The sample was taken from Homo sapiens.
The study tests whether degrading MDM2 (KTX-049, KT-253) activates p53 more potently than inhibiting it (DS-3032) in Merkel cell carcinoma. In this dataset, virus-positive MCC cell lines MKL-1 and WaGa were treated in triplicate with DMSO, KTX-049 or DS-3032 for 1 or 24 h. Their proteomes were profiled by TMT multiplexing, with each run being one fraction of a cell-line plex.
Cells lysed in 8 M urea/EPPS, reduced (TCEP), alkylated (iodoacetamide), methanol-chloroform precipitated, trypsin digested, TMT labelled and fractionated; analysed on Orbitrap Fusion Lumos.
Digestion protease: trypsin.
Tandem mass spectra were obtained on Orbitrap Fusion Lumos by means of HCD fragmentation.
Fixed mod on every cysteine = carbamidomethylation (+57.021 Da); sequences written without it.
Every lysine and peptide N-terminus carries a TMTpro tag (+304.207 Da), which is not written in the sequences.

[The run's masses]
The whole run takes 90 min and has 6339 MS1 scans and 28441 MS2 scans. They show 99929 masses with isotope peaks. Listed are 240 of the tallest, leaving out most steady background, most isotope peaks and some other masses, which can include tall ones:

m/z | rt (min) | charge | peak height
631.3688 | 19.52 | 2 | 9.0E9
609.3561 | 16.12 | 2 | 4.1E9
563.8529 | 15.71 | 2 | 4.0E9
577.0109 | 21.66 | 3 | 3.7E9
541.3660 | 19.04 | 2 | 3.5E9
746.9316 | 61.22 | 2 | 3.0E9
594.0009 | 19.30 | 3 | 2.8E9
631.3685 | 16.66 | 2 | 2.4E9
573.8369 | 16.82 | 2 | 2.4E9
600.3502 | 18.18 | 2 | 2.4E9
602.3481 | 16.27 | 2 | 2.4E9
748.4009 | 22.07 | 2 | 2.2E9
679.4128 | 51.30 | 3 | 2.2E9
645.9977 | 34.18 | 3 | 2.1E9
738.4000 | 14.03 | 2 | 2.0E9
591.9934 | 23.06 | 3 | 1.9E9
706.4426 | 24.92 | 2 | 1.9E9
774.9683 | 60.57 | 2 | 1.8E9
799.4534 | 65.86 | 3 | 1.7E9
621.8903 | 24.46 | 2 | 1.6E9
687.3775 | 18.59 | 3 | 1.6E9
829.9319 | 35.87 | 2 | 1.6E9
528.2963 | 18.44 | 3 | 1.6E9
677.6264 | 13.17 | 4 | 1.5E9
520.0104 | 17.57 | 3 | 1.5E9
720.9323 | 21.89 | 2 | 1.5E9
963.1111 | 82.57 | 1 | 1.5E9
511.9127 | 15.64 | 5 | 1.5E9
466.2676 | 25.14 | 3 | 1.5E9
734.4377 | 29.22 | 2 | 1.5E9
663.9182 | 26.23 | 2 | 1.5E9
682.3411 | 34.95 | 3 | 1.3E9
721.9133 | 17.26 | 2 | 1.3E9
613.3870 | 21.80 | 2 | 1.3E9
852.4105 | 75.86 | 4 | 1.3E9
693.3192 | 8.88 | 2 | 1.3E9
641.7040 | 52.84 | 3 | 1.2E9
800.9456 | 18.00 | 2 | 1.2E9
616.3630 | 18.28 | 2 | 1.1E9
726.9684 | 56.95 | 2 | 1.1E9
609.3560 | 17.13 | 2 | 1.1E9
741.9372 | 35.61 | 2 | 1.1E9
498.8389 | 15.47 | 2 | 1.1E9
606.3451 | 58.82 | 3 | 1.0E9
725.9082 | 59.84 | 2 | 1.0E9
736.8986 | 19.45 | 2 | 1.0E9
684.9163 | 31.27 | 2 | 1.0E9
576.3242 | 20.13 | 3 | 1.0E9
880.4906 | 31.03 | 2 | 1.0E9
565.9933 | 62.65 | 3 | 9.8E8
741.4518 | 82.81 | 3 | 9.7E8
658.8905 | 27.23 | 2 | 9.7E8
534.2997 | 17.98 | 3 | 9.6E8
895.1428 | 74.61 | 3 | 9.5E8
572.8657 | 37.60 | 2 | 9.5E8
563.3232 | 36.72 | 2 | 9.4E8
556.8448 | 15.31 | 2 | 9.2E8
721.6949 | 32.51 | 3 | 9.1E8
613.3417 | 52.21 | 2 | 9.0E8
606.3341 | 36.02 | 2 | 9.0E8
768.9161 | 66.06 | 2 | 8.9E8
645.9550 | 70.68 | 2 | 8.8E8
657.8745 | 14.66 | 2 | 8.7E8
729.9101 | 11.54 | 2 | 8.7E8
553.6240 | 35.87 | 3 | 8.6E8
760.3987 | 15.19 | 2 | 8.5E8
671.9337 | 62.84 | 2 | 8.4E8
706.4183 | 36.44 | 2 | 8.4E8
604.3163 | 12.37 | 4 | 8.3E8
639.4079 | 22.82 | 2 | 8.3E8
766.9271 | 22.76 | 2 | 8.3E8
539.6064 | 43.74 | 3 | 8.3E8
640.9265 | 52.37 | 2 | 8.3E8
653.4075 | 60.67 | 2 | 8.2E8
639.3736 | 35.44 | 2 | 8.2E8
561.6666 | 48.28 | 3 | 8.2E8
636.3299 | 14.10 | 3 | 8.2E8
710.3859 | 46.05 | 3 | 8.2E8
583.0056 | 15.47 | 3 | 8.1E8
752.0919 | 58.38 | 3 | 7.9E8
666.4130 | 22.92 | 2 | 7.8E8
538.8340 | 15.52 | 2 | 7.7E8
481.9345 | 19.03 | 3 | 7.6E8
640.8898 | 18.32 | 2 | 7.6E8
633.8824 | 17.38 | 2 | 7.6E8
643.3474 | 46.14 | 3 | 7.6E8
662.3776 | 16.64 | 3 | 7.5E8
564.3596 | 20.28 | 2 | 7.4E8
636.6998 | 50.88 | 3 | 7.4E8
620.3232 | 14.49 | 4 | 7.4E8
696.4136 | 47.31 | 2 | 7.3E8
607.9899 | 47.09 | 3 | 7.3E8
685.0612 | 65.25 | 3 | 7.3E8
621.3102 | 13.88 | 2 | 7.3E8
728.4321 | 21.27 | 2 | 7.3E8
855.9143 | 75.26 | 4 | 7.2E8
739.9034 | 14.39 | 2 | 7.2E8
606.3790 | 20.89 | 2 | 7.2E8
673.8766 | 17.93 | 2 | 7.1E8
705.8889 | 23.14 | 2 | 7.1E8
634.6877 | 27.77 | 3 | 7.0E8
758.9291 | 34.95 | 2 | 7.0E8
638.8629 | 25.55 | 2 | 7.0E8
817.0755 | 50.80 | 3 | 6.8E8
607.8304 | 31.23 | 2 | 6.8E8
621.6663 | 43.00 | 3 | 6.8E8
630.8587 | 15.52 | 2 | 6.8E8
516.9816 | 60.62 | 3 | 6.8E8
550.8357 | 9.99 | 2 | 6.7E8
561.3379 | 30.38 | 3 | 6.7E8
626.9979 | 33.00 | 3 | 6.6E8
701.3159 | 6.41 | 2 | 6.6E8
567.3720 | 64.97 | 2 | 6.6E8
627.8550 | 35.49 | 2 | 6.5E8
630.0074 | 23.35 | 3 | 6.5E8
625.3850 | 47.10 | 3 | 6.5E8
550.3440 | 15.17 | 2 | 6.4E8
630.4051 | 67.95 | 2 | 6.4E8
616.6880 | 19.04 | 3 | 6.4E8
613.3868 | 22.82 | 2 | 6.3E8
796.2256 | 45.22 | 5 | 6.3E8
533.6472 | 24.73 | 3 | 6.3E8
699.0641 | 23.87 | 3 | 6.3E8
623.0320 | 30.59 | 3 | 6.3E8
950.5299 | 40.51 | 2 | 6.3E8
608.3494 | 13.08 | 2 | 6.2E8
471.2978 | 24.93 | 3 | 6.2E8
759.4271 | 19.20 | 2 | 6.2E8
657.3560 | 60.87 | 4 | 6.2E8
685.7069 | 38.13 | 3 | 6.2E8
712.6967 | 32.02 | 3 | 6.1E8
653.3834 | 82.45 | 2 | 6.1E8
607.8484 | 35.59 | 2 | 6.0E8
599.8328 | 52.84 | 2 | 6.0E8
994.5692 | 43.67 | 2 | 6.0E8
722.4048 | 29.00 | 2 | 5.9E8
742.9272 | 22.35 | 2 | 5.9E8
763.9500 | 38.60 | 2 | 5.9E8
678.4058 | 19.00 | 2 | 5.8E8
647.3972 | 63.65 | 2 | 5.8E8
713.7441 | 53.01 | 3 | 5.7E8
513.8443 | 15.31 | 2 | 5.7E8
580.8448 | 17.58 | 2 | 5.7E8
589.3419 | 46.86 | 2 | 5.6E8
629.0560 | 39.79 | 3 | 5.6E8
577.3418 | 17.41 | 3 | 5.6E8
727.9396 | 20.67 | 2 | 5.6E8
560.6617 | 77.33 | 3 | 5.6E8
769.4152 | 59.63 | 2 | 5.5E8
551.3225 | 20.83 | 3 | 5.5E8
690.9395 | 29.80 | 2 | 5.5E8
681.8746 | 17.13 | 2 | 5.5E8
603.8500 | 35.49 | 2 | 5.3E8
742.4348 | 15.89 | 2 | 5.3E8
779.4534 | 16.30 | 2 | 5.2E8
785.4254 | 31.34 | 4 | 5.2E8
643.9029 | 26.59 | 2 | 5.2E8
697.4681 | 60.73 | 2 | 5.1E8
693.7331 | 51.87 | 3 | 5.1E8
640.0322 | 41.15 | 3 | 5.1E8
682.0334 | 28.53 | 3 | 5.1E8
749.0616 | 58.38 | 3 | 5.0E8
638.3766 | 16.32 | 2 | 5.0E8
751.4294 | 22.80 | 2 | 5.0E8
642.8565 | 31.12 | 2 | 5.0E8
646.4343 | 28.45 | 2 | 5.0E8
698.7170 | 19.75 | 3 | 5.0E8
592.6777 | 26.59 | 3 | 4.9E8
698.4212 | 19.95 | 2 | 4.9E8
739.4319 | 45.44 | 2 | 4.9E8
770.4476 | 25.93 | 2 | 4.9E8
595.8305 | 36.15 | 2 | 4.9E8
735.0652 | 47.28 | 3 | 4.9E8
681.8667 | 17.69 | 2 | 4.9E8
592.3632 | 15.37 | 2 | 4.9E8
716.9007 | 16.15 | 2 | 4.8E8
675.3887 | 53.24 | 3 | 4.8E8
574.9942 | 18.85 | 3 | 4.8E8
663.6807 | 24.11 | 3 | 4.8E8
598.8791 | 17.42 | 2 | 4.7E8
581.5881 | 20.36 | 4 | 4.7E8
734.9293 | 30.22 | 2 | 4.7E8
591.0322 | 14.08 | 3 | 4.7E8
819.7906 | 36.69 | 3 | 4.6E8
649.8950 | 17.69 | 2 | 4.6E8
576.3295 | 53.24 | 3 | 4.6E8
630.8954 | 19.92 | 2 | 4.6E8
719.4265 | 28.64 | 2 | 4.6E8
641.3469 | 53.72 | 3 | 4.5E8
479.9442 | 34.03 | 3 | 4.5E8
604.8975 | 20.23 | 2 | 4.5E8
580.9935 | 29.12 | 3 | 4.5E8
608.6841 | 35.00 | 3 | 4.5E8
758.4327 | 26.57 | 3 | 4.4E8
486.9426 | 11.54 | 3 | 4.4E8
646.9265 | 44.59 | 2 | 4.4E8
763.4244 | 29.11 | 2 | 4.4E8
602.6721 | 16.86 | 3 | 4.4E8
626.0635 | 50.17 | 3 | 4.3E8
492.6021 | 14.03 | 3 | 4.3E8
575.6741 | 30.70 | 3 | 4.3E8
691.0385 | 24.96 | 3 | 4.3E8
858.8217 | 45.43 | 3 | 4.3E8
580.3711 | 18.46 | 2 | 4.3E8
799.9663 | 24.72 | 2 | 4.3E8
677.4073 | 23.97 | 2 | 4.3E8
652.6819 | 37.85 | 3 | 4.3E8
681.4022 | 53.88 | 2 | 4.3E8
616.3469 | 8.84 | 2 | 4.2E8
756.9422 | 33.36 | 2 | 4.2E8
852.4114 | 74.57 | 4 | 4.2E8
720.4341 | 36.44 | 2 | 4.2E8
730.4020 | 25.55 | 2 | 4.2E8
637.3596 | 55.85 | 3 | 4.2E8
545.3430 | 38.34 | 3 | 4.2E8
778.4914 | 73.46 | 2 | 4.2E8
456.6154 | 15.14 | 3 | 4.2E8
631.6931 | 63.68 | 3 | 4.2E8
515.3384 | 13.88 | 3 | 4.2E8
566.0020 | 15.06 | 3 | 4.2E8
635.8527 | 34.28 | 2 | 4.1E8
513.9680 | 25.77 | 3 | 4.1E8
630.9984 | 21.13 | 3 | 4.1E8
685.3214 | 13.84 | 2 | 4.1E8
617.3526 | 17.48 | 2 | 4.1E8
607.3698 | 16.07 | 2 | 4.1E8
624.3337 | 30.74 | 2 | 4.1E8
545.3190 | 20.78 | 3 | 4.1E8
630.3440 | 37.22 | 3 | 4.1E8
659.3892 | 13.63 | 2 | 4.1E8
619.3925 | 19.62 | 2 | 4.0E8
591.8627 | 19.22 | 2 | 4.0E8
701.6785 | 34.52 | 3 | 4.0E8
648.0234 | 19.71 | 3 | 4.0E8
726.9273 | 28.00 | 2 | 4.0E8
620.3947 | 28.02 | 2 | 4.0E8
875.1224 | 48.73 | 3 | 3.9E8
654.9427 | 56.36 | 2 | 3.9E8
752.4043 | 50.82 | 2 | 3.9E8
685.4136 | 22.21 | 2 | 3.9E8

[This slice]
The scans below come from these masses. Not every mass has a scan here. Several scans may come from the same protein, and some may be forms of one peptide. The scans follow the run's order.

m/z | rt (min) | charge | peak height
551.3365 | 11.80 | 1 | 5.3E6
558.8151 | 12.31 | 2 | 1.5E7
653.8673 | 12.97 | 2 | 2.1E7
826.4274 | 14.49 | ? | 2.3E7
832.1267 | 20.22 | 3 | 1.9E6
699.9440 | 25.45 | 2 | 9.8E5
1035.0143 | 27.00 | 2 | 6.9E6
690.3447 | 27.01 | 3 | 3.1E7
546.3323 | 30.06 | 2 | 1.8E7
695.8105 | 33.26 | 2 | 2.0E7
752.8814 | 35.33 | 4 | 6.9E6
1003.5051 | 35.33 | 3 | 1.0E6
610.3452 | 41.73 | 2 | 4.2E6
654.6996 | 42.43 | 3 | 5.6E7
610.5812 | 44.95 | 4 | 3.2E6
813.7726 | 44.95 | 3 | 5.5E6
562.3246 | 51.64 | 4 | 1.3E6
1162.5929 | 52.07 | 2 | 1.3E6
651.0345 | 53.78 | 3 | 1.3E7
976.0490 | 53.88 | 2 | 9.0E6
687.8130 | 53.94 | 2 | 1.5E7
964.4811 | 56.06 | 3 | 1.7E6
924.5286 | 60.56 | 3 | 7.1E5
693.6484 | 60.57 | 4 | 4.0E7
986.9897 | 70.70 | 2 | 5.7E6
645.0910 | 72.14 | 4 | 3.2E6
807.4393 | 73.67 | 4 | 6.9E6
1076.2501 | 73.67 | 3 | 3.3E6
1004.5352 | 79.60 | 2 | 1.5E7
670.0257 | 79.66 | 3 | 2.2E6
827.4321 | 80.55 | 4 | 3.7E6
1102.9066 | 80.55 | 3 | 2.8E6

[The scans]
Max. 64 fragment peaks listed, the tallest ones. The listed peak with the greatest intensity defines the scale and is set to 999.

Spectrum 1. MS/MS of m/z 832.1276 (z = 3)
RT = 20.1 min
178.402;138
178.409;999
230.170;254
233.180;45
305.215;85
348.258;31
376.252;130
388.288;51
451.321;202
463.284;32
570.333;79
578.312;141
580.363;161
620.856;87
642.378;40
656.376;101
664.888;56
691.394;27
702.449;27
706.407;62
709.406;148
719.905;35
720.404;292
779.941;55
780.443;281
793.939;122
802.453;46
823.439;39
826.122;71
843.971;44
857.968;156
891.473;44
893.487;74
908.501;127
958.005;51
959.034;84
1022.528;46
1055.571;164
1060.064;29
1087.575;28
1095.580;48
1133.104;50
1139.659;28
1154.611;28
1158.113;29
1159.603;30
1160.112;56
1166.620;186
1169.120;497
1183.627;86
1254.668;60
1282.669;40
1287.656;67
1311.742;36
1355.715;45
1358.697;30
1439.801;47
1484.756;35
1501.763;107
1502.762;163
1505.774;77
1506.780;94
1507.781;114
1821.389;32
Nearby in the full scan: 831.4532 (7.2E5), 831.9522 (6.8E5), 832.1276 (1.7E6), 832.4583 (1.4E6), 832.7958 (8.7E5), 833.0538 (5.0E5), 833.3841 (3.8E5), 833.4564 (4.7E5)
Top hit: ASDKETAQFQAEEK
Confidence: 99%
Competing matches: none in contention
Source protein: Coiled-coil domain-containing glutamate-rich protein 2 (CCER2, I3L3R5)
Ion assignments:
m/z 451.321: y1 +K
m/z 580.363: y2 +E
m/z 709.406: y3 +E
m/z 780.443: y4 +A
m/z 908.501: y5 +Q
m/z 1055.571: y6 +F
m/z 1183.627: y7 +Q
m/z 1254.668: y8 +A
m/z 1355.715: y9 +T
m/z 1484.756: y10 +E
m/z 959.034: y11++ +K
m/z 1060.064: y13++ +SD
m/z 376.252: b1 +A
m/z 463.284: b2 +S
m/z 578.312: b3 +D
m/z 1139.659: b5 +KE
m/z 570.333: b5++
m/z 620.856: b6++ +T
m/z 1311.742: b7 +A
m/z 656.376: b7++
m/z 1439.801: b8 +Q
m/z 720.404: b8++
m/z 793.939: b9++ +F
m/z 857.968: b10++ +Q
m/z 893.487: b11++ +A
m/z 958.005: b12++ +E
m/z 1022.528: b13++ +E
m/z 691.394: y3-H2O
m/z 891.473: y5-NH3
m/z 348.258: a1
m/z 826.122: prec-H2O+++
m/z 305.215: whole tag

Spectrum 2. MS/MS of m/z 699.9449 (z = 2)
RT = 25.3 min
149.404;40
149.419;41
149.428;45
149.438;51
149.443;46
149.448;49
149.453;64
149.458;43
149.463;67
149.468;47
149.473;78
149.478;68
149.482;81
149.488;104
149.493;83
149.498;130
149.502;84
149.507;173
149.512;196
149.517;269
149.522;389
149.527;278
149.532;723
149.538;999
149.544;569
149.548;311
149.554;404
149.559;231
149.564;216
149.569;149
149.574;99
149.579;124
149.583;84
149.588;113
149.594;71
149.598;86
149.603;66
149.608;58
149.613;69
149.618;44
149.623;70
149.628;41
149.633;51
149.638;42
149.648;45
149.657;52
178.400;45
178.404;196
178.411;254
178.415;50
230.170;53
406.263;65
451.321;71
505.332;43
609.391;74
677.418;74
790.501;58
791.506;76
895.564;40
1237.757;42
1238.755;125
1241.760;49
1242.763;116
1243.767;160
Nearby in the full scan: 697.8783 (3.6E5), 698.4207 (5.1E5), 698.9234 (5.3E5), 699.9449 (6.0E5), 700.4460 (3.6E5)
Top hit: TVTAISAK
Confidence: 45%
Competing matches: none in contention
Source protein: Fanconi anemia group D2 protein (FANCD2, Q9BXW9), if the peptide is right
Ion assignments:
m/z 451.321: y1 +K
m/z 609.391: y3 +SA
m/z 406.263: b1 +T
m/z 505.332: b2 +V
m/z 677.418: b4 +TA
m/z 790.501: b5 +I

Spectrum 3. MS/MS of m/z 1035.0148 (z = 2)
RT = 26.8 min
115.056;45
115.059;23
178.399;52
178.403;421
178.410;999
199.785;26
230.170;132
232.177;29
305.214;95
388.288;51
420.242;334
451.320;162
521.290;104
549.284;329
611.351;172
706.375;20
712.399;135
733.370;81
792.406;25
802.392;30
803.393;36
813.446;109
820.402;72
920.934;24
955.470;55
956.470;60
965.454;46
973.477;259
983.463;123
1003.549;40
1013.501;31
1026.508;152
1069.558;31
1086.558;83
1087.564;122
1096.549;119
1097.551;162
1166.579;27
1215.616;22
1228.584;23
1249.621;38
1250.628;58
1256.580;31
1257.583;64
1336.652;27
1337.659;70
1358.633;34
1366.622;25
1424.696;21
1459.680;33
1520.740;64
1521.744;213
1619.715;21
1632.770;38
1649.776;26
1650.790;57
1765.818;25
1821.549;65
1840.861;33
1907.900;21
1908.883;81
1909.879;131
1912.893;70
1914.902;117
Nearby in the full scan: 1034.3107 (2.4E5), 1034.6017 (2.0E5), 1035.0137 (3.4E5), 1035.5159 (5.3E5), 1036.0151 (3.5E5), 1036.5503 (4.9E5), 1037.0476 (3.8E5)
Top hit: DEPSSYICTTCK
Confidence: 99%
Competing matches: none in contention
Source protein: B-cell lymphoma/leukemia 11B (BCL11B, Q9C0K0)
Ion assignments:
m/z 451.320: y1 +K
m/z 611.351: y2 +C
m/z 712.399: y3 +T
m/z 813.446: y4 +T
m/z 973.477: y5 +C
m/z 1086.558: y6 +I
m/z 1249.621: y7 +Y
m/z 1336.652: y8 +S
m/z 1520.740: y10 +PS
m/z 1649.776: y11 +E
m/z 420.242: b1 +D
m/z 549.284: b2 +E
m/z 733.370: b4 +PS
m/z 820.402: b5 +S
m/z 983.463: b6 +Y
m/z 1096.549: b7 +I
m/z 1256.580: b8 +C
m/z 955.470: y5-H2O
m/z 1632.770: y11-NH3
m/z 802.392: b5-H2O
m/z 965.454: b6-H2O
m/z 521.290: a2
m/z 792.406: a5
m/z 1228.584: a8
m/z 1026.508: prec-NH3++
m/z 305.214: whole tag
m/z 956.470: y5-H2O 13C
m/z 1097.551: b7 13C

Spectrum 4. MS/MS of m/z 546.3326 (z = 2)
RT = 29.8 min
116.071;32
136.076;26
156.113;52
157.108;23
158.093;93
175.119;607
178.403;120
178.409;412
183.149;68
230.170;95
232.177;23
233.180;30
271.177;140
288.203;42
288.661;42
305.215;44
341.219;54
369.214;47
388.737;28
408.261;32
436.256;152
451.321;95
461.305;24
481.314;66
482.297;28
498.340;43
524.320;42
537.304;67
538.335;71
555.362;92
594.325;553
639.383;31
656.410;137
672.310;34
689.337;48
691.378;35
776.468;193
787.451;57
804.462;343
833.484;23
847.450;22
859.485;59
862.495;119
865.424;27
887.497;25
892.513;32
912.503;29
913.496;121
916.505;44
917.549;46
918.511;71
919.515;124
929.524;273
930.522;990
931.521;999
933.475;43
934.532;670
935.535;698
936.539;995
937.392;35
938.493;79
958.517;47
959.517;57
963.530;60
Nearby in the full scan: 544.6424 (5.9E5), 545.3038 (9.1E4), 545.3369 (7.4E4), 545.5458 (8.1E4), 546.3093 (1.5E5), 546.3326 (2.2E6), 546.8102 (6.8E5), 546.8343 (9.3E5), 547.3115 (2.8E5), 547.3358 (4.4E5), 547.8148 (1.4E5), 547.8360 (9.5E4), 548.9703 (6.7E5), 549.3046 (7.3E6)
Top hit: MTGPILR
Confidence: 99%
Competing matches: none in contention
Source protein: B-cell lymphoma/leukemia 11B (BCL11B, Q9C0K0)
Ion assignments:
m/z 175.119: y1 +R
m/z 288.203: y2 +L
m/z 498.340: y4 +PI
m/z 555.362: y5 +G
m/z 656.410: y6 +T
m/z 436.256: b1 +M
m/z 537.304: b2 +T
m/z 594.325: b3 +G
m/z 691.378: b4 +P
m/z 804.462: b5 +I
m/z 917.549: b6 +L
m/z 157.108: y1-H2O
m/z 158.093: y1-NH3
m/z 271.177: y2-NH3
m/z 481.314: y4-NH3
m/z 538.335: y5-NH3
m/z 639.383: y6-NH3
m/z 408.261: a1
m/z 776.468: a5
m/z 369.214: int TGPI
m/z 305.215: whole tag

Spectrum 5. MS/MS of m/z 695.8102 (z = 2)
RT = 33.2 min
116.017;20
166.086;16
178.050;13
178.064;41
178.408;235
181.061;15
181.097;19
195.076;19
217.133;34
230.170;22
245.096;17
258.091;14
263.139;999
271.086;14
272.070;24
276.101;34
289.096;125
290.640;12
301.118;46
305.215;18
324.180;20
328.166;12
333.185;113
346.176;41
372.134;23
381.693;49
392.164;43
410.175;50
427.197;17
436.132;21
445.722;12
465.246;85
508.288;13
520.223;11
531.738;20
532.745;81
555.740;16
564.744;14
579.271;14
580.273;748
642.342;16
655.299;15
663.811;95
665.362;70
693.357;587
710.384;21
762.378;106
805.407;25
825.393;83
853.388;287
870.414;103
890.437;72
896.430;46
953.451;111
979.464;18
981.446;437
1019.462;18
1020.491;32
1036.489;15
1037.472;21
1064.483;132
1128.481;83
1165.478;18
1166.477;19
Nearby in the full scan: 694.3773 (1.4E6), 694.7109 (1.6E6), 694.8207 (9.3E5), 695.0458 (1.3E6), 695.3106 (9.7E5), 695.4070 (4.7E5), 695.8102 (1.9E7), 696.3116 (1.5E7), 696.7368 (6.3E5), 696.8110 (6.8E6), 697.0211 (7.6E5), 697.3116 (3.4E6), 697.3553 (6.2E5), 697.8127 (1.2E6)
Top hit: CDICQM[+15.9949]PF
Confidence: 99%
Competing matches: none in contention
Source protein: B-cell lymphoma/leukemia 11B (BCL11B, Q9C0K0)
Ion assignments:
m/z 166.086: y1 +F
m/z 263.139: y2 +P
m/z 410.175: y3 +M[+15.9949]
m/z 465.246: b1 +C
m/z 580.273: b2 +D
m/z 693.357: b3 +I
m/z 853.388: b4 +C
m/z 981.446: b5 +Q
m/z 1128.481: b6 +M[+15.9949]
m/z 346.176: y3-CH4SO
m/z 392.164: y3-H2O
m/z 520.223: y4-H2O
m/z 1064.483: b6-CH4SO
m/z 665.362: a3
m/z 825.393: a4
m/z 953.451: a5
m/z 663.811: prec-CH4SO++
m/z 245.096: int M[+15.9949]P
m/z 276.101: int QM[+15.9949]
m/z 289.096: int CQ
m/z 436.132: int CQM[+15.9949]
m/z 305.215: whole tag

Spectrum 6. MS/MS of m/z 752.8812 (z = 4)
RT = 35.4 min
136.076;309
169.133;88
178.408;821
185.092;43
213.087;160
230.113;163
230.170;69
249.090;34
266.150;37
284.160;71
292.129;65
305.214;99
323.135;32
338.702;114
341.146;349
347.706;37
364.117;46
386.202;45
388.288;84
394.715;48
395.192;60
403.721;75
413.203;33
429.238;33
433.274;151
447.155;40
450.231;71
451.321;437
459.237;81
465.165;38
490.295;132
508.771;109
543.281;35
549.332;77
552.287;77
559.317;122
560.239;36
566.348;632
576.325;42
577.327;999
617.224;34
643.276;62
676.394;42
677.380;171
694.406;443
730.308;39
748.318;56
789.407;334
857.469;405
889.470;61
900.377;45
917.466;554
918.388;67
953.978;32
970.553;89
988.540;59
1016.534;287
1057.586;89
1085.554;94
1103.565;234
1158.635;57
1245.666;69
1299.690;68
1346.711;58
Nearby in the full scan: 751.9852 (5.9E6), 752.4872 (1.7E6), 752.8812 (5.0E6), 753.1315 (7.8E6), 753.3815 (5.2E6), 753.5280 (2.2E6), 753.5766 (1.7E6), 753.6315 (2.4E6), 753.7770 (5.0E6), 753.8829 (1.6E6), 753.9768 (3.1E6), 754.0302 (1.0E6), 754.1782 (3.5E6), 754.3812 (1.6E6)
Top hit: QGSPDQVSPVSEM[+15.9949]TSTSLYQDK
Confidence: 99%
Competing matches: none in contention
Source protein: Microtubule-associated protein 1B (MAP1B, P46821)
Ion assignments:
m/z 451.321: y1 +K
m/z 566.348: y2 +D
m/z 694.406: y3 +Q
m/z 347.706: y3++
m/z 857.469: y4 +Y
m/z 429.238: y4++
m/z 970.553: y5 +L
m/z 1057.586: y6 +S
m/z 1158.635: y7 +T
m/z 1245.666: y8 +S
m/z 1346.711: y9 +T
m/z 433.274: b1 +Q
m/z 490.295: b2 +G
m/z 577.327: b3 +S
m/z 789.407: b5 +PD
m/z 917.466: b6 +Q
m/z 1016.534: b7 +V
m/z 1103.565: b8 +S
m/z 1299.690: b10 +PV
m/z 676.394: y3-H2O
m/z 677.380: y3-NH3
m/z 338.702: y3-H2O++
m/z 559.317: b3-H2O
m/z 1085.554: b8-H2O
m/z 549.332: a3
m/z 889.470: a6
m/z 988.540: a7
m/z 185.092: int SP
m/z 213.087: int PD
m/z 249.090: int M[+15.9949]T
m/z 266.150: int VSP-H2O
m/z 284.160: int VSP
m/z 292.129: int YQ
m/z 341.146: int PDQ
m/z 364.117: int SEM[+15.9949]
m/z 413.203: int PVSE
m/z 465.165: int SEM[+15.9949]T
m/z 560.239: int PVSEM[+15.9949]
m/z 136.076: imm Y
m/z 305.214: whole tag

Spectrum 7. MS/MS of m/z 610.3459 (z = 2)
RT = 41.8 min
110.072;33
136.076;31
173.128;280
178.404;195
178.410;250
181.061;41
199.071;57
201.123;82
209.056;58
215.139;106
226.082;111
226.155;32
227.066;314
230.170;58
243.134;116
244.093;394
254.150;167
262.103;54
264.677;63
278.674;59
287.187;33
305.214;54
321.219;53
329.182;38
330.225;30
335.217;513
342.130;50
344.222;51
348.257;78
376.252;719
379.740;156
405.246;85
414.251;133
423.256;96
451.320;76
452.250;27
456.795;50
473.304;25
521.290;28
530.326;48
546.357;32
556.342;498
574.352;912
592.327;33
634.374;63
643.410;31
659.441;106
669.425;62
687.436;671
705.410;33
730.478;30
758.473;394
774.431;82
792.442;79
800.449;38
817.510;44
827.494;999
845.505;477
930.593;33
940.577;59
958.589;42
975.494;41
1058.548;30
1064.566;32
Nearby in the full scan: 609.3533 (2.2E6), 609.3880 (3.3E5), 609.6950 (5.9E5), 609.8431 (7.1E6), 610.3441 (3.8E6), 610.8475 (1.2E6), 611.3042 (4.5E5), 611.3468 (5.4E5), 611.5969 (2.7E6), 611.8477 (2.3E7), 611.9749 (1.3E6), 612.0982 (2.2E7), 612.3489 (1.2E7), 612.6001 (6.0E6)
Top hit: APTLASLEN
Confidence: 99%
Competing matches: none in contention
Source protein: Translocation protein SEC63 homolog (SEC63, Q9UGP8)
Ion assignments:
m/z 262.103: y2 +EN
m/z 376.252: b1 +A
m/z 473.304: b2 +P
m/z 574.352: b3 +T
m/z 687.436: b4 +L
m/z 758.473: b5 +A
m/z 845.505: b6 +S
m/z 958.589: b7 +L
m/z 244.093: y2-H2O
m/z 556.342: b3-H2O
m/z 669.425: b4-H2O
m/z 827.494: b6-H2O
m/z 940.577: b7-H2O
m/z 348.257: a1
m/z 546.357: a3
m/z 659.441: a4
m/z 730.478: a5
m/z 817.510: a6
m/z 930.593: a7
m/z 173.128: int SL-CO
m/z 201.123: int SL
m/z 215.139: int TL
m/z 243.134: int LE
m/z 305.214: whole tag

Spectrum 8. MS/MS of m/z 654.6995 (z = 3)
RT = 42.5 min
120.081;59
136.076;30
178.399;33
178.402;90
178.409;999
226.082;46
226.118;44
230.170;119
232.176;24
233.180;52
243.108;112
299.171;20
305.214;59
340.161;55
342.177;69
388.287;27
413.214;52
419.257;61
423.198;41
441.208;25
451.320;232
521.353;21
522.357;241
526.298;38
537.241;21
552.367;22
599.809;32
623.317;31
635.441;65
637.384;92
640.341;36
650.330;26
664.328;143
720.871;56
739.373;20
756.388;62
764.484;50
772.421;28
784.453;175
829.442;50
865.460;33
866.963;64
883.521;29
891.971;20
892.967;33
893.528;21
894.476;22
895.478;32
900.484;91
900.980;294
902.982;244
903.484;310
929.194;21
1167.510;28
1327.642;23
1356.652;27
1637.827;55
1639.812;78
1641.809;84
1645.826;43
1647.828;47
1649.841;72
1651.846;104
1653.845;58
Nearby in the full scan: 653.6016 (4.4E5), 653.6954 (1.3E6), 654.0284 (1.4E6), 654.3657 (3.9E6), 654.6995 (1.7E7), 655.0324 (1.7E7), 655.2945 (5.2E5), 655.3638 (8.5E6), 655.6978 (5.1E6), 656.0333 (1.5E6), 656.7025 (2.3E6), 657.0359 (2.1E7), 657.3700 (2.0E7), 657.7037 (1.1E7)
Top hit: GGDEVMFMRIAK
Confidence: 90%
Competing matches: none in contention
Source protein: Translocation protein SEC63 homolog (SEC63, Q9UGP8)
Ion assignments:
m/z 451.320: y1 +K
m/z 522.357: y2 +A
m/z 635.441: y3 +I
m/z 772.421: y10++
m/z 419.257: b2 +GG
m/z 1327.642: b9
m/z 664.328: b9++
m/z 720.871: b10++ +I
m/z 756.388: b11++ +A
m/z 120.081: imm F
m/z 305.214: whole tag

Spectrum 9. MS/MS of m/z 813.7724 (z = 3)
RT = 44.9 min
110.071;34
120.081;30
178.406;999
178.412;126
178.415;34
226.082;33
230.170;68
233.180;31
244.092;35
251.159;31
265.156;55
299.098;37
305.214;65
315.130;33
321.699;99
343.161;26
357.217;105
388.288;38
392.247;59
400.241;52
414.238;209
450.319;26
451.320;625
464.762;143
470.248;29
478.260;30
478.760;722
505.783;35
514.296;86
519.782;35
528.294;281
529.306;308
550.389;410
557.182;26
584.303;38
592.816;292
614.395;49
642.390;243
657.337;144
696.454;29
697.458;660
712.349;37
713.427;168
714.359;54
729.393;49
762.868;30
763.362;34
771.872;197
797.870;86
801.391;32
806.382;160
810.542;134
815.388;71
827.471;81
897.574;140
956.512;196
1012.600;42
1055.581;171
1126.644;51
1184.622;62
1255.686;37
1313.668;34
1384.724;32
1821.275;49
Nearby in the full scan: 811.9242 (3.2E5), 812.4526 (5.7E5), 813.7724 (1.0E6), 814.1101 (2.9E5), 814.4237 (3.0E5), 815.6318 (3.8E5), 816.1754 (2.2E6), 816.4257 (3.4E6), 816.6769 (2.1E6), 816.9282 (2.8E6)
Top hit: SHIANEVEENDSIFVK
Confidence: 99%
Competing matches: none in contention
Source protein: Fanconi anemia group D2 protein (FANCD2, Q9BXW9)
Ion assignments:
m/z 451.320: y1 +K
m/z 550.389: y2 +V
m/z 697.458: y3 +F
m/z 810.542: y4 +I
m/z 897.574: y5 +S
m/z 1012.600: y6 +D
m/z 1126.644: y7 +N
m/z 1255.686: y8 +E
m/z 1384.724: y9 +E
m/z 392.247: b1 +S
m/z 529.306: b2 +H
m/z 265.156: b2++
m/z 642.390: b3 +I
m/z 321.699: b3++
m/z 713.427: b4 +A
m/z 357.217: b4++
m/z 827.471: b5 +N
m/z 414.238: b5++
m/z 956.512: b6 +E
m/z 478.760: b6++
m/z 1055.581: b7 +V
m/z 528.294: b7++
m/z 1184.622: b8 +E
m/z 592.816: b8++
m/z 1313.668: b9 +E
m/z 657.337: b9++
m/z 714.359: b10++ +N
m/z 771.872: b11++ +D
m/z 815.388: b12++ +S
m/z 470.248: b6-NH3++
m/z 519.782: b7-NH3++
m/z 584.303: b8-NH3++
m/z 762.868: b11-H2O++
m/z 763.362: b11-NH3++
m/z 806.382: b12-H2O++
m/z 614.395: a3
m/z 226.082: int NE-H2O
m/z 244.092: int NE
m/z 315.130: int ANE
m/z 343.161: int NEV
m/z 110.071: imm H
m/z 120.081: imm F
m/z 305.214: whole tag

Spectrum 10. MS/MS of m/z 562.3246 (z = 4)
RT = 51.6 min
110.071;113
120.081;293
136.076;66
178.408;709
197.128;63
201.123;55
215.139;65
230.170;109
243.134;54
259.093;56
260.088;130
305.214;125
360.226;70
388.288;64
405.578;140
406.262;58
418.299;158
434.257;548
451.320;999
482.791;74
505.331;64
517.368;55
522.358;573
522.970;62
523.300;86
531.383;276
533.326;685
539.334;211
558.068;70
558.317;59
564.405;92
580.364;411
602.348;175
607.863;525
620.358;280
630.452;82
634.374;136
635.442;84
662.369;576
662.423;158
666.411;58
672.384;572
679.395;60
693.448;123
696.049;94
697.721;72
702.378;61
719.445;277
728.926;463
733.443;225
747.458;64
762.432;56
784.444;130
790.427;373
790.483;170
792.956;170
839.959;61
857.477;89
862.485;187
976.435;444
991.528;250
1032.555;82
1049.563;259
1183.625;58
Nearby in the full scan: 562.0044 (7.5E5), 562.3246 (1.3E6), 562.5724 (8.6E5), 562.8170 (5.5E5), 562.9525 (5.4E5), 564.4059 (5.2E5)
Top hit: EVEQLEHLRDELK
Confidence: 99%
Competing matches: none in contention
Source protein: Coiled-coil domain-containing glutamate-rich protein 2 (CCER2, I3L3R5)
Ion assignments:
m/z 451.320: y1 +K
m/z 564.405: y2 +L
m/z 693.448: y3 +E
m/z 482.791: y5++ +RD
m/z 539.334: y6++ +L
m/z 607.863: y7++ +H
m/z 405.578: y7+++
m/z 672.384: y8++ +E
m/z 728.926: y9++ +L
m/z 792.956: y10++ +Q
m/z 857.477: y11++ +E
m/z 434.257: b1 +E
m/z 533.326: b2 +V
m/z 662.369: b3 +E
m/z 790.427: b4 +Q
m/z 1032.555: b6 +LE
m/z 784.444: y10-NH3++
m/z 406.262: a1
m/z 505.331: a2
m/z 634.374: a3
m/z 762.432: a4
m/z 558.068: prec-NH3++++
m/z 215.139: int LE-CO
m/z 243.134: int LE
m/z 110.071: imm H
m/z 305.214: whole tag
m/z 558.317: prec-NH3++++ 13C

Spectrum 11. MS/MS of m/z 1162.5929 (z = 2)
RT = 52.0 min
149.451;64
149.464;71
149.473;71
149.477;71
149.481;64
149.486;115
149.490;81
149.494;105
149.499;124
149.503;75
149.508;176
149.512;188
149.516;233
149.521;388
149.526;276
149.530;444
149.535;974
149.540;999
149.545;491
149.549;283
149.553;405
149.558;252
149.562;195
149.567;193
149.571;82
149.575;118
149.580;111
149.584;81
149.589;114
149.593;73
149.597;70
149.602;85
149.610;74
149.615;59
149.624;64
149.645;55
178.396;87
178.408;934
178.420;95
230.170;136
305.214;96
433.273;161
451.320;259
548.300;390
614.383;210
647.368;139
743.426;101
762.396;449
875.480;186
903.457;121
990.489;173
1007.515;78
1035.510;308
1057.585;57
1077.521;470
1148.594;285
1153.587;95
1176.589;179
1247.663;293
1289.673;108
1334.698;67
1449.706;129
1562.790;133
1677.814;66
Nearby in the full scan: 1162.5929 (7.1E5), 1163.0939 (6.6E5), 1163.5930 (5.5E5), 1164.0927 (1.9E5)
Top hit: QDVDLCLVSSCEYK
Confidence: 99%
Competing matches: none in contention
Source protein: Microtubule-associated protein 1B (MAP1B, P46821)
Ion assignments:
m/z 451.320: y1 +K
m/z 614.383: y2 +Y
m/z 743.426: y3 +E
m/z 903.457: y4 +C
m/z 990.489: y5 +S
m/z 1077.521: y6 +S
m/z 1176.589: y7 +V
m/z 1289.673: y8 +L
m/z 1449.706: y9 +C
m/z 1562.790: y10 +L
m/z 1677.814: y11 +D
m/z 433.273: b1 +Q
m/z 548.300: b2 +D
m/z 647.368: b3 +V
m/z 762.396: b4 +D
m/z 875.480: b5 +L
m/z 1035.510: b6 +C
m/z 1148.594: b7 +L
m/z 1247.663: b8 +V
m/z 1334.698: b9 +S
m/z 1007.515: a6
m/z 1153.587: prec-H2O++
m/z 305.214: whole tag

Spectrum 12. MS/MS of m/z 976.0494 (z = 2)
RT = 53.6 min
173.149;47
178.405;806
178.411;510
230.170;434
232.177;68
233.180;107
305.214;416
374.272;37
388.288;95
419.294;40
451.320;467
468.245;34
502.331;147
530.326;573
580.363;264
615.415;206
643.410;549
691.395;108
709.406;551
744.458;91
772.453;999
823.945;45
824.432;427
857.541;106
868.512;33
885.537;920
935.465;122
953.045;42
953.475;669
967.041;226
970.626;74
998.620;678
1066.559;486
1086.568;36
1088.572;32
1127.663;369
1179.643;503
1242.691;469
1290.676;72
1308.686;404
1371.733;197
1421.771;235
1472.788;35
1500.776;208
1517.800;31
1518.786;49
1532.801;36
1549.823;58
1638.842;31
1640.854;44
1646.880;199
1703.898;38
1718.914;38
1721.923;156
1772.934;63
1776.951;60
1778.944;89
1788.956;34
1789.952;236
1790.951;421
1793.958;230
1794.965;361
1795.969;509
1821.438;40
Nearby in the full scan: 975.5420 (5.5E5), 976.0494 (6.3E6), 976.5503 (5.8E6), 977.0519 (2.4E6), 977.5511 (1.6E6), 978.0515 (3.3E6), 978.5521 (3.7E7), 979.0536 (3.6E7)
Top hit: PQLELIEDEEK
Confidence: 99%
Competing matches: none in contention
Source protein: Microtubule-associated protein 1B (MAP1B, P46821)
Ion assignments:
m/z 451.320: y1 +K
m/z 580.363: y2 +E
m/z 709.406: y3 +E
m/z 824.432: y4 +D
m/z 953.475: y5 +E
m/z 1066.559: y6 +I
m/z 1179.643: y7 +L
m/z 1308.686: y8 +E
m/z 1421.771: y9 +L
m/z 1549.823: y10 +Q
m/z 530.326: b2 +PQ
m/z 643.410: b3 +L
m/z 772.453: b4 +E
m/z 885.537: b5 +L
m/z 998.620: b6 +I
m/z 1127.663: b7 +E
m/z 1242.691: b8 +D
m/z 1371.733: b9 +E
m/z 1500.776: b10 +E
m/z 691.395: y3-H2O
m/z 935.465: y5-H2O
m/z 1290.676: y8-H2O
m/z 1532.801: y10-NH3
m/z 868.512: b5-NH3
m/z 374.272: a1
m/z 502.331: a2
m/z 615.415: a3
m/z 744.458: a4
m/z 857.541: a5
m/z 970.626: a6
m/z 1472.788: a10
m/z 967.041: prec-H2O++
m/z 305.214: whole tag

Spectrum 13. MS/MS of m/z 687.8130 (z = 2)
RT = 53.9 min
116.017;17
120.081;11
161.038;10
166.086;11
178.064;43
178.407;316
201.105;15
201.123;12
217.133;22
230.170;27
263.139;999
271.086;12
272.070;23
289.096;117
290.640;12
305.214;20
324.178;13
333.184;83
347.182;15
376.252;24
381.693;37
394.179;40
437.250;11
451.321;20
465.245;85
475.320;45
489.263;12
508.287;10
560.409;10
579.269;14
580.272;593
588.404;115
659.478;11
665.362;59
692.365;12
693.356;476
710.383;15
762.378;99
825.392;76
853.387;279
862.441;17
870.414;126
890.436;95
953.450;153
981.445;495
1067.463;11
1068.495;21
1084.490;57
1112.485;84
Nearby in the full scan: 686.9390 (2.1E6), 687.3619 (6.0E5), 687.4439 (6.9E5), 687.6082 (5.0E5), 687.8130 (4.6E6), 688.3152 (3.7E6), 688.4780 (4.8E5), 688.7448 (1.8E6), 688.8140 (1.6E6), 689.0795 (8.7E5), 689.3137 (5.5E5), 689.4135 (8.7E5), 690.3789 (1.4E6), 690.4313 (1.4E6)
Against scan 5, this peptide measures about 15.99 Da lighter. The peaks in common include that scan's b1, b2, b3, b4, b5, y1 and y2. Shifted by that mass: scan 5's b6 to 1112.485, y3 to 394.179.
Top hit: CDICQMPF
Confidence: 99%
Competing matches: none in contention
Source protein: B-cell lymphoma/leukemia 11B (BCL11B, Q9C0K0)
Ion assignments:
m/z 166.086: y1 +F
m/z 263.139: y2 +P
m/z 394.179: y3 +M
m/z 465.245: b1 +C
m/z 580.272: b2 +D
m/z 693.356: b3 +I
m/z 853.387: b4 +C
m/z 981.445: b5 +Q
m/z 1112.485: b6 +M
m/z 437.250: a1
m/z 665.362: a3
m/z 825.392: a4
m/z 953.450: a5
m/z 1084.490: a6
m/z 289.096: int CQ
m/z 120.081: imm F
m/z 305.214: whole tag

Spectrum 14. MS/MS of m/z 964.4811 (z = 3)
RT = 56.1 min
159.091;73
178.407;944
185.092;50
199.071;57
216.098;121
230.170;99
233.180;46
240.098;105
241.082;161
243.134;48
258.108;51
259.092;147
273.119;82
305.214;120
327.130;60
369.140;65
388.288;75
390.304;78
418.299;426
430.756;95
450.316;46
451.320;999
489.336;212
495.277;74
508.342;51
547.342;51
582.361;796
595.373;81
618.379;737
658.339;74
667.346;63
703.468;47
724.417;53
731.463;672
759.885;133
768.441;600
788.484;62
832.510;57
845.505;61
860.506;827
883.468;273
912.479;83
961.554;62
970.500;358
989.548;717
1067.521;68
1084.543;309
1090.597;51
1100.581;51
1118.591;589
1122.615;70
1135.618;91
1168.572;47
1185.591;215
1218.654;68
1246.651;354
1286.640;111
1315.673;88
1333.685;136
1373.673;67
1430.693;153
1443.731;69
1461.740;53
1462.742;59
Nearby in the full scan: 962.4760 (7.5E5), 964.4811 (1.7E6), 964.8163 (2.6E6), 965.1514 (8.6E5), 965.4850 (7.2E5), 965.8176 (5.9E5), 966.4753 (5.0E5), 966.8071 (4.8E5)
Top hit: IAELEEEQSQGSTTNSDWMK
Confidence: 99%
Competing matches: none in contention
Source protein: Microtubule-associated protein 1B (MAP1B, P46821)
Ion assignments:
m/z 451.320: y1 +K
m/z 582.361: y2 +M
m/z 768.441: y3 +W
m/z 883.468: y4 +D
m/z 970.500: y5 +S
m/z 1084.543: y6 +N
m/z 1185.591: y7 +T
m/z 1286.640: y8 +T
m/z 1373.673: y9 +S
m/z 1430.693: y10 +G
m/z 418.299: b1 +I
m/z 489.336: b2 +A
m/z 618.379: b3 +E
m/z 731.463: b4 +L
m/z 860.506: b5 +E
m/z 989.548: b6 +E
m/z 1118.591: b7 +E
m/z 1246.651: b8 +Q
m/z 1333.685: b9 +S
m/z 1461.740: b10 +Q
m/z 1067.521: y6-NH3
m/z 1168.572: y7-NH3
m/z 1100.581: b7-H2O
m/z 1315.673: b9-H2O
m/z 1443.731: b10-H2O
m/z 390.304: a1
m/z 703.468: a4
m/z 832.510: a5
m/z 961.554: a6
m/z 1090.597: a7
m/z 1218.654: a8
m/z 216.098: int QS
m/z 240.098: int EQ-H2O
m/z 241.082: int EE-H2O
m/z 243.134: int EL
m/z 258.108: int EQ
m/z 259.092: int EE
m/z 273.119: int SQG
m/z 159.091: imm W
m/z 305.214: whole tag
m/z 1462.742: b10 13C

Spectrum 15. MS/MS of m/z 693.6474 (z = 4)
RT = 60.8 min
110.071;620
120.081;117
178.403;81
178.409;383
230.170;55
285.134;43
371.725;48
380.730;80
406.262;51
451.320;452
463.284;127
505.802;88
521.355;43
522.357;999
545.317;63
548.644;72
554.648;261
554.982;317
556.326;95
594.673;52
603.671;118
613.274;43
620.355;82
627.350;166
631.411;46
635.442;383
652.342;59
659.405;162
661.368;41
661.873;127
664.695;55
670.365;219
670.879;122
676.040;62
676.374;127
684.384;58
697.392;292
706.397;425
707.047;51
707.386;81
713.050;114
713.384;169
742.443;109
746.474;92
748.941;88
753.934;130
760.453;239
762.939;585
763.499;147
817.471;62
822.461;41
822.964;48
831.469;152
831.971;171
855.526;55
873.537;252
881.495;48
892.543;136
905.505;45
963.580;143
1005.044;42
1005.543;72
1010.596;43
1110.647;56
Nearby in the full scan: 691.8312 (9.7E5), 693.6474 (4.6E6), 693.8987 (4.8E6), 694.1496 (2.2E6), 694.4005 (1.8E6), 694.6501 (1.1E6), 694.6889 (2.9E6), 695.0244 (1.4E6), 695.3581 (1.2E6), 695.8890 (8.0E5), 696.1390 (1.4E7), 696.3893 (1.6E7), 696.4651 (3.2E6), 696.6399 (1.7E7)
Top hit: TGPVTLHTQTAIHFAEQIAK
Confidence: 99%
Competing matches: none in contention
Source protein: RNA 3'-terminal phosphate cyclase (RTCA, O00442)
Ion assignments:
m/z 451.320: y1 +K
m/z 522.357: y2 +A
m/z 635.442: y3 +I
m/z 763.499: y4 +Q
m/z 892.543: y5 +E
m/z 963.580: y6 +A
m/z 1110.647: y7 +F
m/z 881.495: y13++
m/z 406.262: b1 +T
m/z 463.284: b2 +G
m/z 659.405: b4 +PV
m/z 760.453: b5 +T
m/z 873.537: b6 +L
m/z 1010.596: b7 +H
m/z 505.802: b7++
m/z 556.326: b8++ +T
m/z 620.355: b9++ +Q
m/z 670.879: b10++ +T
m/z 706.397: b11++ +A
m/z 762.939: b12++ +I
m/z 831.469: b13++ +H
m/z 554.648: b13+++
m/z 603.671: b14+++ +F
m/z 627.350: b15+++ +A
m/z 1005.044: b16++ +E
m/z 670.365: b16+++
m/z 713.050: b17+++ +Q
m/z 746.474: y4-NH3
m/z 742.443: b5-H2O
m/z 855.526: b6-H2O
m/z 661.873: b10-H2O++
m/z 697.392: b11-H2O++
m/z 753.934: b12-H2O++
m/z 822.461: b13-H2O++
m/z 822.964: b13-NH3++
m/z 631.411: a4
m/z 285.134: int HF
m/z 110.071: imm H
m/z 120.081: imm F
m/z 554.982: b13+++ 13C
m/z 713.384: b17+++ 13C
m/z 831.971: b13++ 13C
m/z 1005.543: b16++ 13C

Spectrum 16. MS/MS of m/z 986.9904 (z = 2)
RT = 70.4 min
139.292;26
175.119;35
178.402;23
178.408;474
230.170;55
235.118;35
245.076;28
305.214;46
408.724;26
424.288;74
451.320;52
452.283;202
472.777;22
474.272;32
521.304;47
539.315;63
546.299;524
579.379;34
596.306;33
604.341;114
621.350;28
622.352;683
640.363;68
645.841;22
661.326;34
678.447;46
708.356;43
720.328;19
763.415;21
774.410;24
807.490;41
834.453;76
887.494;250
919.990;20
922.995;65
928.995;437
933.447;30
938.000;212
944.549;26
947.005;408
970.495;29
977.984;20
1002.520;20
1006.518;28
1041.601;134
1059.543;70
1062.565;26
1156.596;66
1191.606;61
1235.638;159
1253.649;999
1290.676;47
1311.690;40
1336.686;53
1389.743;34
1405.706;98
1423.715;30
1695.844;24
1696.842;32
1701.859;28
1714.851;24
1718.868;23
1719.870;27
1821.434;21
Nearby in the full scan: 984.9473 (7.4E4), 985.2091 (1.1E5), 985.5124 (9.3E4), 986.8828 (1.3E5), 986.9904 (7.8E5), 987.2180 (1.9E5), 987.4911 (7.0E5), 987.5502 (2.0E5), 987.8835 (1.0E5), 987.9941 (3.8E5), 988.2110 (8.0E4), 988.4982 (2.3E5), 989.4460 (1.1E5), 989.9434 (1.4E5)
Top hit: FST[+79.9663]PPGDLLDGGLSGR
Confidence: 98%
Competing matches: none in contention
Source protein: B-cell lymphoma/leukemia 11B (BCL11B, Q9C0K0)
Ion assignments:
m/z 175.119: y1 +R
m/z 546.299: y6
m/z 661.326: y7 +D
m/z 774.410: y8 +L
m/z 887.494: y9 +L
m/z 1002.520: y10 +D
m/z 1059.543: y11 +G
m/z 1156.596: y12 +P
m/z 1253.649: y13 +P
m/z 452.283: b1 +F
m/z 539.315: b2 +S
m/z 720.328: b3 +T[+79.9663]
m/z 1235.638: y13-H2O
m/z 1336.686: y14-H3PO4
m/z 1423.715: y15-H3PO4
m/z 521.304: b2-H2O
m/z 622.352: b3-H3PO4
m/z 424.288: a1
m/z 938.000: prec-H3PO4++
m/z 977.984: prec-H2O++
m/z 305.214: whole tag

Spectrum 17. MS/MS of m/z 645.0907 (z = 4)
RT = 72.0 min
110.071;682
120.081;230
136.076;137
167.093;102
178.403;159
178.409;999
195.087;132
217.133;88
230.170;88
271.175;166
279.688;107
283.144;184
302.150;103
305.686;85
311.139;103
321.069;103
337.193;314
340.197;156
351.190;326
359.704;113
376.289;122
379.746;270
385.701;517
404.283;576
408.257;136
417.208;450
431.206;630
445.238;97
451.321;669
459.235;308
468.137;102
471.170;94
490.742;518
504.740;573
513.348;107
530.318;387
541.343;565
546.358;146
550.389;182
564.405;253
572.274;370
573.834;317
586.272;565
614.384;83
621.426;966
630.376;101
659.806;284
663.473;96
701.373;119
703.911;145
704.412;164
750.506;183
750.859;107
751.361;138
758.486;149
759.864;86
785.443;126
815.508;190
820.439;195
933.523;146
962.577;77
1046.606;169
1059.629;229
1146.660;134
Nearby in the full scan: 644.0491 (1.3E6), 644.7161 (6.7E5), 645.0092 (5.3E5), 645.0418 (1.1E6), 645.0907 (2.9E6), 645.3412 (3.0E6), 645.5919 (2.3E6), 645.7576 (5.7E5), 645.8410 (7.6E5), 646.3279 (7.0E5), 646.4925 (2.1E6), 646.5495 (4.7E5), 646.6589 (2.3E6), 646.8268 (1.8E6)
Top hit: VHCCFYFISPFGHGLK
Confidence: 99%
Competing matches: none in contention
Source protein: Septin-2 (SEPTIN2, Q15019)
Ion assignments:
m/z 451.321: y1 +K
m/z 564.405: y2 +L
m/z 621.426: y3 +G
m/z 758.486: y4 +H
m/z 379.746: y4++
m/z 815.508: y5 +G
m/z 408.257: y5++
m/z 962.577: y6 +F
m/z 1059.629: y7 +P
m/z 530.318: y7++
m/z 1146.660: y8 +S
m/z 573.834: y8++
m/z 630.376: y9++ +I
m/z 703.911: y10++ +F
m/z 785.443: y11++ +Y
m/z 404.283: b1 +V
m/z 541.343: b2 +H
m/z 271.175: b2++
m/z 701.373: b3 +C
m/z 351.190: b3++
m/z 431.206: b4++ +C
m/z 504.740: b5++ +F
m/z 586.272: b6++ +Y
m/z 659.806: b7++ +F
m/z 759.864: b9++ +IS
m/z 750.859: b9-H2O++
m/z 376.289: a1
m/z 513.348: a2
m/z 167.093: int GH-CO
m/z 195.087: int GH
m/z 283.144: int FY-CO
m/z 302.150: int PFG
m/z 311.139: int FY
m/z 321.069: int CC
m/z 468.137: int CCF
m/z 471.170: int CFY
m/z 110.071: imm H
m/z 120.081: imm F
m/z 136.076: imm Y
m/z 704.412: y10++ 13C
m/z 751.361: b9-H2O++ 13C

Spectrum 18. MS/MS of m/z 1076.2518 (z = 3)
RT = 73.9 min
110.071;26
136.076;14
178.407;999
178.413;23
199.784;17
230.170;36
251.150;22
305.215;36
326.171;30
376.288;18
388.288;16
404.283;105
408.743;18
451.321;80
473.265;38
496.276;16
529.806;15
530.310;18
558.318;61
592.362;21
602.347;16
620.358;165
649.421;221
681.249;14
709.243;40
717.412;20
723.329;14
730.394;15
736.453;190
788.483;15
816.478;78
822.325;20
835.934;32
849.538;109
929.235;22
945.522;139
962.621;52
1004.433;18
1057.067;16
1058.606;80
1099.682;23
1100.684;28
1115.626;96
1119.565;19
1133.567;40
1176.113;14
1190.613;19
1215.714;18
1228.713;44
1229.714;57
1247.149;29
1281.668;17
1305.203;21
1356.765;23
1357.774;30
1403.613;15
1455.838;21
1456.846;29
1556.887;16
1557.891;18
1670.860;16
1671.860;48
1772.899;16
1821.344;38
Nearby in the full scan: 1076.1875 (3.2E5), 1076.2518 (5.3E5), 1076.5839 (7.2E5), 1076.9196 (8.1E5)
Top hit: VSEPVEIGIQVTPDEDDHLLSPTK
Confidence: 99%
Competing matches: none in contention
Source protein: B-cell lymphoma/leukemia 11B (BCL11B, Q9C0K0)
Ion assignments:
m/z 451.321: y1 +K
m/z 649.421: y3 +PT
m/z 736.453: y4 +S
m/z 849.538: y5 +L
m/z 962.621: y6 +L
m/z 1099.682: y7 +H
m/z 1670.860: y12
m/z 835.934: y12++
m/z 404.283: b1 +V
m/z 620.358: b3 +SE
m/z 717.412: b4 +P
m/z 816.478: b5 +V
m/z 945.522: b6 +E
m/z 1058.606: b7 +I
m/z 1115.626: b8 +G
m/z 1228.713: b9 +I
m/z 1356.765: b10 +Q
m/z 1455.838: b11 +V
m/z 1556.887: b12 +T
m/z 1247.149: y20-NH3++
m/z 602.347: b3-H2O
m/z 376.288: a1
m/z 592.362: a3
m/z 788.483: a5
m/z 251.150: int HL
m/z 326.171: int EPV
m/z 496.276: int PVEIG
m/z 709.243: int PDEDDH
m/z 110.071: imm H
m/z 305.215: whole tag
m/z 1100.684: y7 13C
m/z 1229.714: b9 13C
m/z 1357.774: b10 13C
m/z 1456.846: b11 13C
m/z 1557.891: b12 13C

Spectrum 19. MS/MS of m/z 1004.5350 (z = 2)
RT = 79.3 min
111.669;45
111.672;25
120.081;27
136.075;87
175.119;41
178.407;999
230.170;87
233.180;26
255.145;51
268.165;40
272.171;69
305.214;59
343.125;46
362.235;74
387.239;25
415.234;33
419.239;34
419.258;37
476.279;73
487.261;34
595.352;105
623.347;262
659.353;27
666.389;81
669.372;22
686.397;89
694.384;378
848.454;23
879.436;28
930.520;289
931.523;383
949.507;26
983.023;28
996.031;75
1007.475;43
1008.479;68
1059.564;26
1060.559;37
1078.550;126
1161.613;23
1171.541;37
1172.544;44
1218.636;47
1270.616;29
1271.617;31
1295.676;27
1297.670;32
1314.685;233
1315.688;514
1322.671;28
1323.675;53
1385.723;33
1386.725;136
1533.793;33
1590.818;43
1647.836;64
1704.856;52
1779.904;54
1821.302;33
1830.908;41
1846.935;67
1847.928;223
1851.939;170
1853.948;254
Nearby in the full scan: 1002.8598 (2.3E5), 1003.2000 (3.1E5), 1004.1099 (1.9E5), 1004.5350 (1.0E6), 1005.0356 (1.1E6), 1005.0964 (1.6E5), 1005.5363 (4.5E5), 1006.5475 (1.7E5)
Top hit: GGGFAPGTEPFPGLFPR
Confidence: 99%
Competing matches: none in contention
Source protein: B-cell lymphoma/leukemia 11B (BCL11B, Q9C0K0)
Ion assignments:
m/z 175.119: y1 +R
m/z 272.171: y2 +P
m/z 419.239: y3 +F
m/z 686.397: y6 +PGL
m/z 930.520: y8 +PF
m/z 1059.564: y9 +E
m/z 1314.685: y12 +PGT
m/z 1385.723: y13 +A
m/z 362.235: b1 +G
m/z 419.258: b2 +G
m/z 476.279: b3 +G
m/z 623.347: b4 +F
m/z 694.384: b5 +A
m/z 848.454: b7 +PG
m/z 949.507: b8 +T
m/z 1078.550: b9 +E
m/z 1322.671: b11 +PF
m/z 255.145: y2-NH3
m/z 669.372: y6-NH3
m/z 595.352: a4
m/z 666.389: a5
m/z 268.165: int PGL
m/z 415.234: int FPGL
m/z 659.353: int PFPGLF
m/z 120.081: imm F
m/z 305.214: whole tag

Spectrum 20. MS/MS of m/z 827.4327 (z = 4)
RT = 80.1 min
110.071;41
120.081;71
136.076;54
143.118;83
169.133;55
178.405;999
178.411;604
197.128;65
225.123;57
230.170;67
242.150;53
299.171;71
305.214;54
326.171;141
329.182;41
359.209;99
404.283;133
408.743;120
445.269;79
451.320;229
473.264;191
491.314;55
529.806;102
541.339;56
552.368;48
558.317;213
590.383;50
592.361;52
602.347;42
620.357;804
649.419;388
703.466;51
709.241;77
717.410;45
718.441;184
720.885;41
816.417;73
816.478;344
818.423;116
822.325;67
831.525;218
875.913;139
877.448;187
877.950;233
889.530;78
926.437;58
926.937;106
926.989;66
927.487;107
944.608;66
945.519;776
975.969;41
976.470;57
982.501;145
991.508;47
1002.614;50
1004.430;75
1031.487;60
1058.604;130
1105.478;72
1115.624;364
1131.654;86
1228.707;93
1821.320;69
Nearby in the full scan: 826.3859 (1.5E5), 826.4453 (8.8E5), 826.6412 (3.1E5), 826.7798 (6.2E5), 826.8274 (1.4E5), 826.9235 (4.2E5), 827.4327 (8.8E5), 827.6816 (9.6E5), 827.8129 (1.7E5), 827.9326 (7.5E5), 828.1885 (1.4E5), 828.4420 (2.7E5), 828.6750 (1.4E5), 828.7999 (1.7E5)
Compared with scan 18, the neutral mass is about 79.97 Da heavier. Recurring here: scan 18's b4, b5, b6, b7, b8, b9, y1 and y3. Shifted by that mass, divided by the ion's charge: that scan's y4 to 816.417, y12++ to 875.913.
Top hit: VSEPVEIGIQVTPDEDDHLLS[+79.9663]PTK
Confidence: 99%
Competing matches: none in contention
Source protein: B-cell lymphoma/leukemia 11B (BCL11B, Q9C0K0)
Ion assignments:
m/z 451.320: y1 +K
m/z 552.368: y2 +T
m/z 649.419: y3 +P
m/z 816.417: y4 +S[+79.9663]
m/z 875.913: y12++
m/z 926.437: y13++ +T
m/z 975.969: y14++ +V
m/z 404.283: b1 +V
m/z 491.314: b2 +S
m/z 620.357: b3 +E
m/z 717.410: b4 +P
m/z 816.478: b5 +V
m/z 945.519: b6 +E
m/z 1058.604: b7 +I
m/z 1115.624: b8 +G
m/z 1228.707: b9 +I
m/z 718.441: y4-H3PO4
m/z 831.525: y5-H3PO4
m/z 944.608: y6-H3PO4
m/z 541.339: y7-H3PO4++
m/z 720.885: y10-H3PO4++
m/z 877.448: y13-H3PO4++
m/z 926.989: y14-H3PO4++
m/z 1031.487: y15-NH3++
m/z 602.347: b3-H2O
m/z 592.361: a3
m/z 169.133: int PV-CO
m/z 197.128: int PV
m/z 242.150: int IQ
m/z 299.171: int GIQ
m/z 326.171: int EPV
m/z 329.182: int QVT
m/z 709.241: int PDEDDH
m/z 110.071: imm H
m/z 305.214: whole tag
m/z 877.950: y13-H3PO4++ 13C
m/z 926.937: y13++ 13C
m/z 927.487: y14-H3PO4++ 13C
m/z 976.470: y14++ 13C

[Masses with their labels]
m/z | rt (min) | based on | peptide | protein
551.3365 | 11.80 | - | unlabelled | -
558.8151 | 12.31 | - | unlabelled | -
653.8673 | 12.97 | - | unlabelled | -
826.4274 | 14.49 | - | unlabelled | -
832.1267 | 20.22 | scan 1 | ASDKETAQFQAEEK | CCER2
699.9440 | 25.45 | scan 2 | TVTAISAK (only a guess) | FANCD2, if the peptide is right
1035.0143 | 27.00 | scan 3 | DEPSSYICTTCK | BCL11B
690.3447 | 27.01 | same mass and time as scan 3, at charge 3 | DEPSSYICTTCK | BCL11B
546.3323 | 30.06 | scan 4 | MTGPILR | BCL11B
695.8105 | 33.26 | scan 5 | CDICQM[+15.9949]PF | BCL11B
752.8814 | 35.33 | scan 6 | QGSPDQVSPVSEM[+15.9949]TSTSLYQDK | MAP1B
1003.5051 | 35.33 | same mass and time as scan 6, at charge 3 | QGSPDQVSPVSEM[+15.9949]TSTSLYQDK | MAP1B
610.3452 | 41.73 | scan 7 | APTLASLEN | SEC63
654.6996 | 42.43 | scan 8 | GGDEVMFMRIAK | SEC63
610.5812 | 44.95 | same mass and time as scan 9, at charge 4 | SHIANEVEENDSIFVK | FANCD2
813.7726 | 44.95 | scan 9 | SHIANEVEENDSIFVK | FANCD2
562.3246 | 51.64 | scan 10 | EVEQLEHLRDELK | CCER2
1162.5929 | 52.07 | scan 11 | QDVDLCLVSSCEYK | MAP1B
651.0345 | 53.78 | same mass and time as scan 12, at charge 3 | PQLELIEDEEK | MAP1B
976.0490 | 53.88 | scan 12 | PQLELIEDEEK | MAP1B
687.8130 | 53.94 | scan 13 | CDICQMPF | BCL11B
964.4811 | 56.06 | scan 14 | IAELEEEQSQGSTTNSDWMK | MAP1B
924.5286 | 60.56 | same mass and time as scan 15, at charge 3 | TGPVTLHTQTAIHFAEQIAK | RTCA
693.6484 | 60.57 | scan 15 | TGPVTLHTQTAIHFAEQIAK | RTCA
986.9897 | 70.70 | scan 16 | FST[+79.9663]PPGDLLDGGLSGR | BCL11B
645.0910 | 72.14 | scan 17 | VHCCFYFISPFGHGLK | SEPTIN2
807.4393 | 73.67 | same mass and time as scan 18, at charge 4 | VSEPVEIGIQVTPDEDDHLLSPTK | BCL11B
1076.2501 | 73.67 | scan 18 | VSEPVEIGIQVTPDEDDHLLSPTK | BCL11B
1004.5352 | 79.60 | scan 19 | GGGFAPGTEPFPGLFPR | BCL11B
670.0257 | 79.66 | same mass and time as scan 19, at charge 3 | GGGFAPGTEPFPGLFPR | BCL11B
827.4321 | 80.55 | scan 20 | VSEPVEIGIQVTPDEDDHLLS[+79.9663]PTK | BCL11B
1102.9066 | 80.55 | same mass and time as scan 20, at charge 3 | VSEPVEIGIQVTPDEDDHLLS[+79.9663]PTK | BCL11B

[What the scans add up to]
- Scans 1 and 10: 2 peptides of Coiled-coil domain-containing glutamate-rich protein 2 (CCER2, I3L3R5). These scans cover residues 173-186 and 240-252 of its 266 residues.
- Scans 3, 4, 5, 13, 16, 18, 19 and 20: 6 peptides of B-cell lymphoma/leukemia 11B (BCL11B, Q9C0K0). These scans cover residues 109-132, 216-227, 294-300, 655-671, 752-767 and 856-863 of its 894 residues.
- Scans 6, 11, 12 and 14: 4 peptides of Microtubule-associated protein 1B (MAP1B, P46821). These scans cover residues 328-347, 856-866, 1436-1457 and 2078-2091 of its 2468 residues.
- Scans 7 and 8: 2 peptides of Translocation protein SEC63 homolog (SEC63, Q9UGP8). These scans cover residues 136-147 and 357-365 of its 760 residues.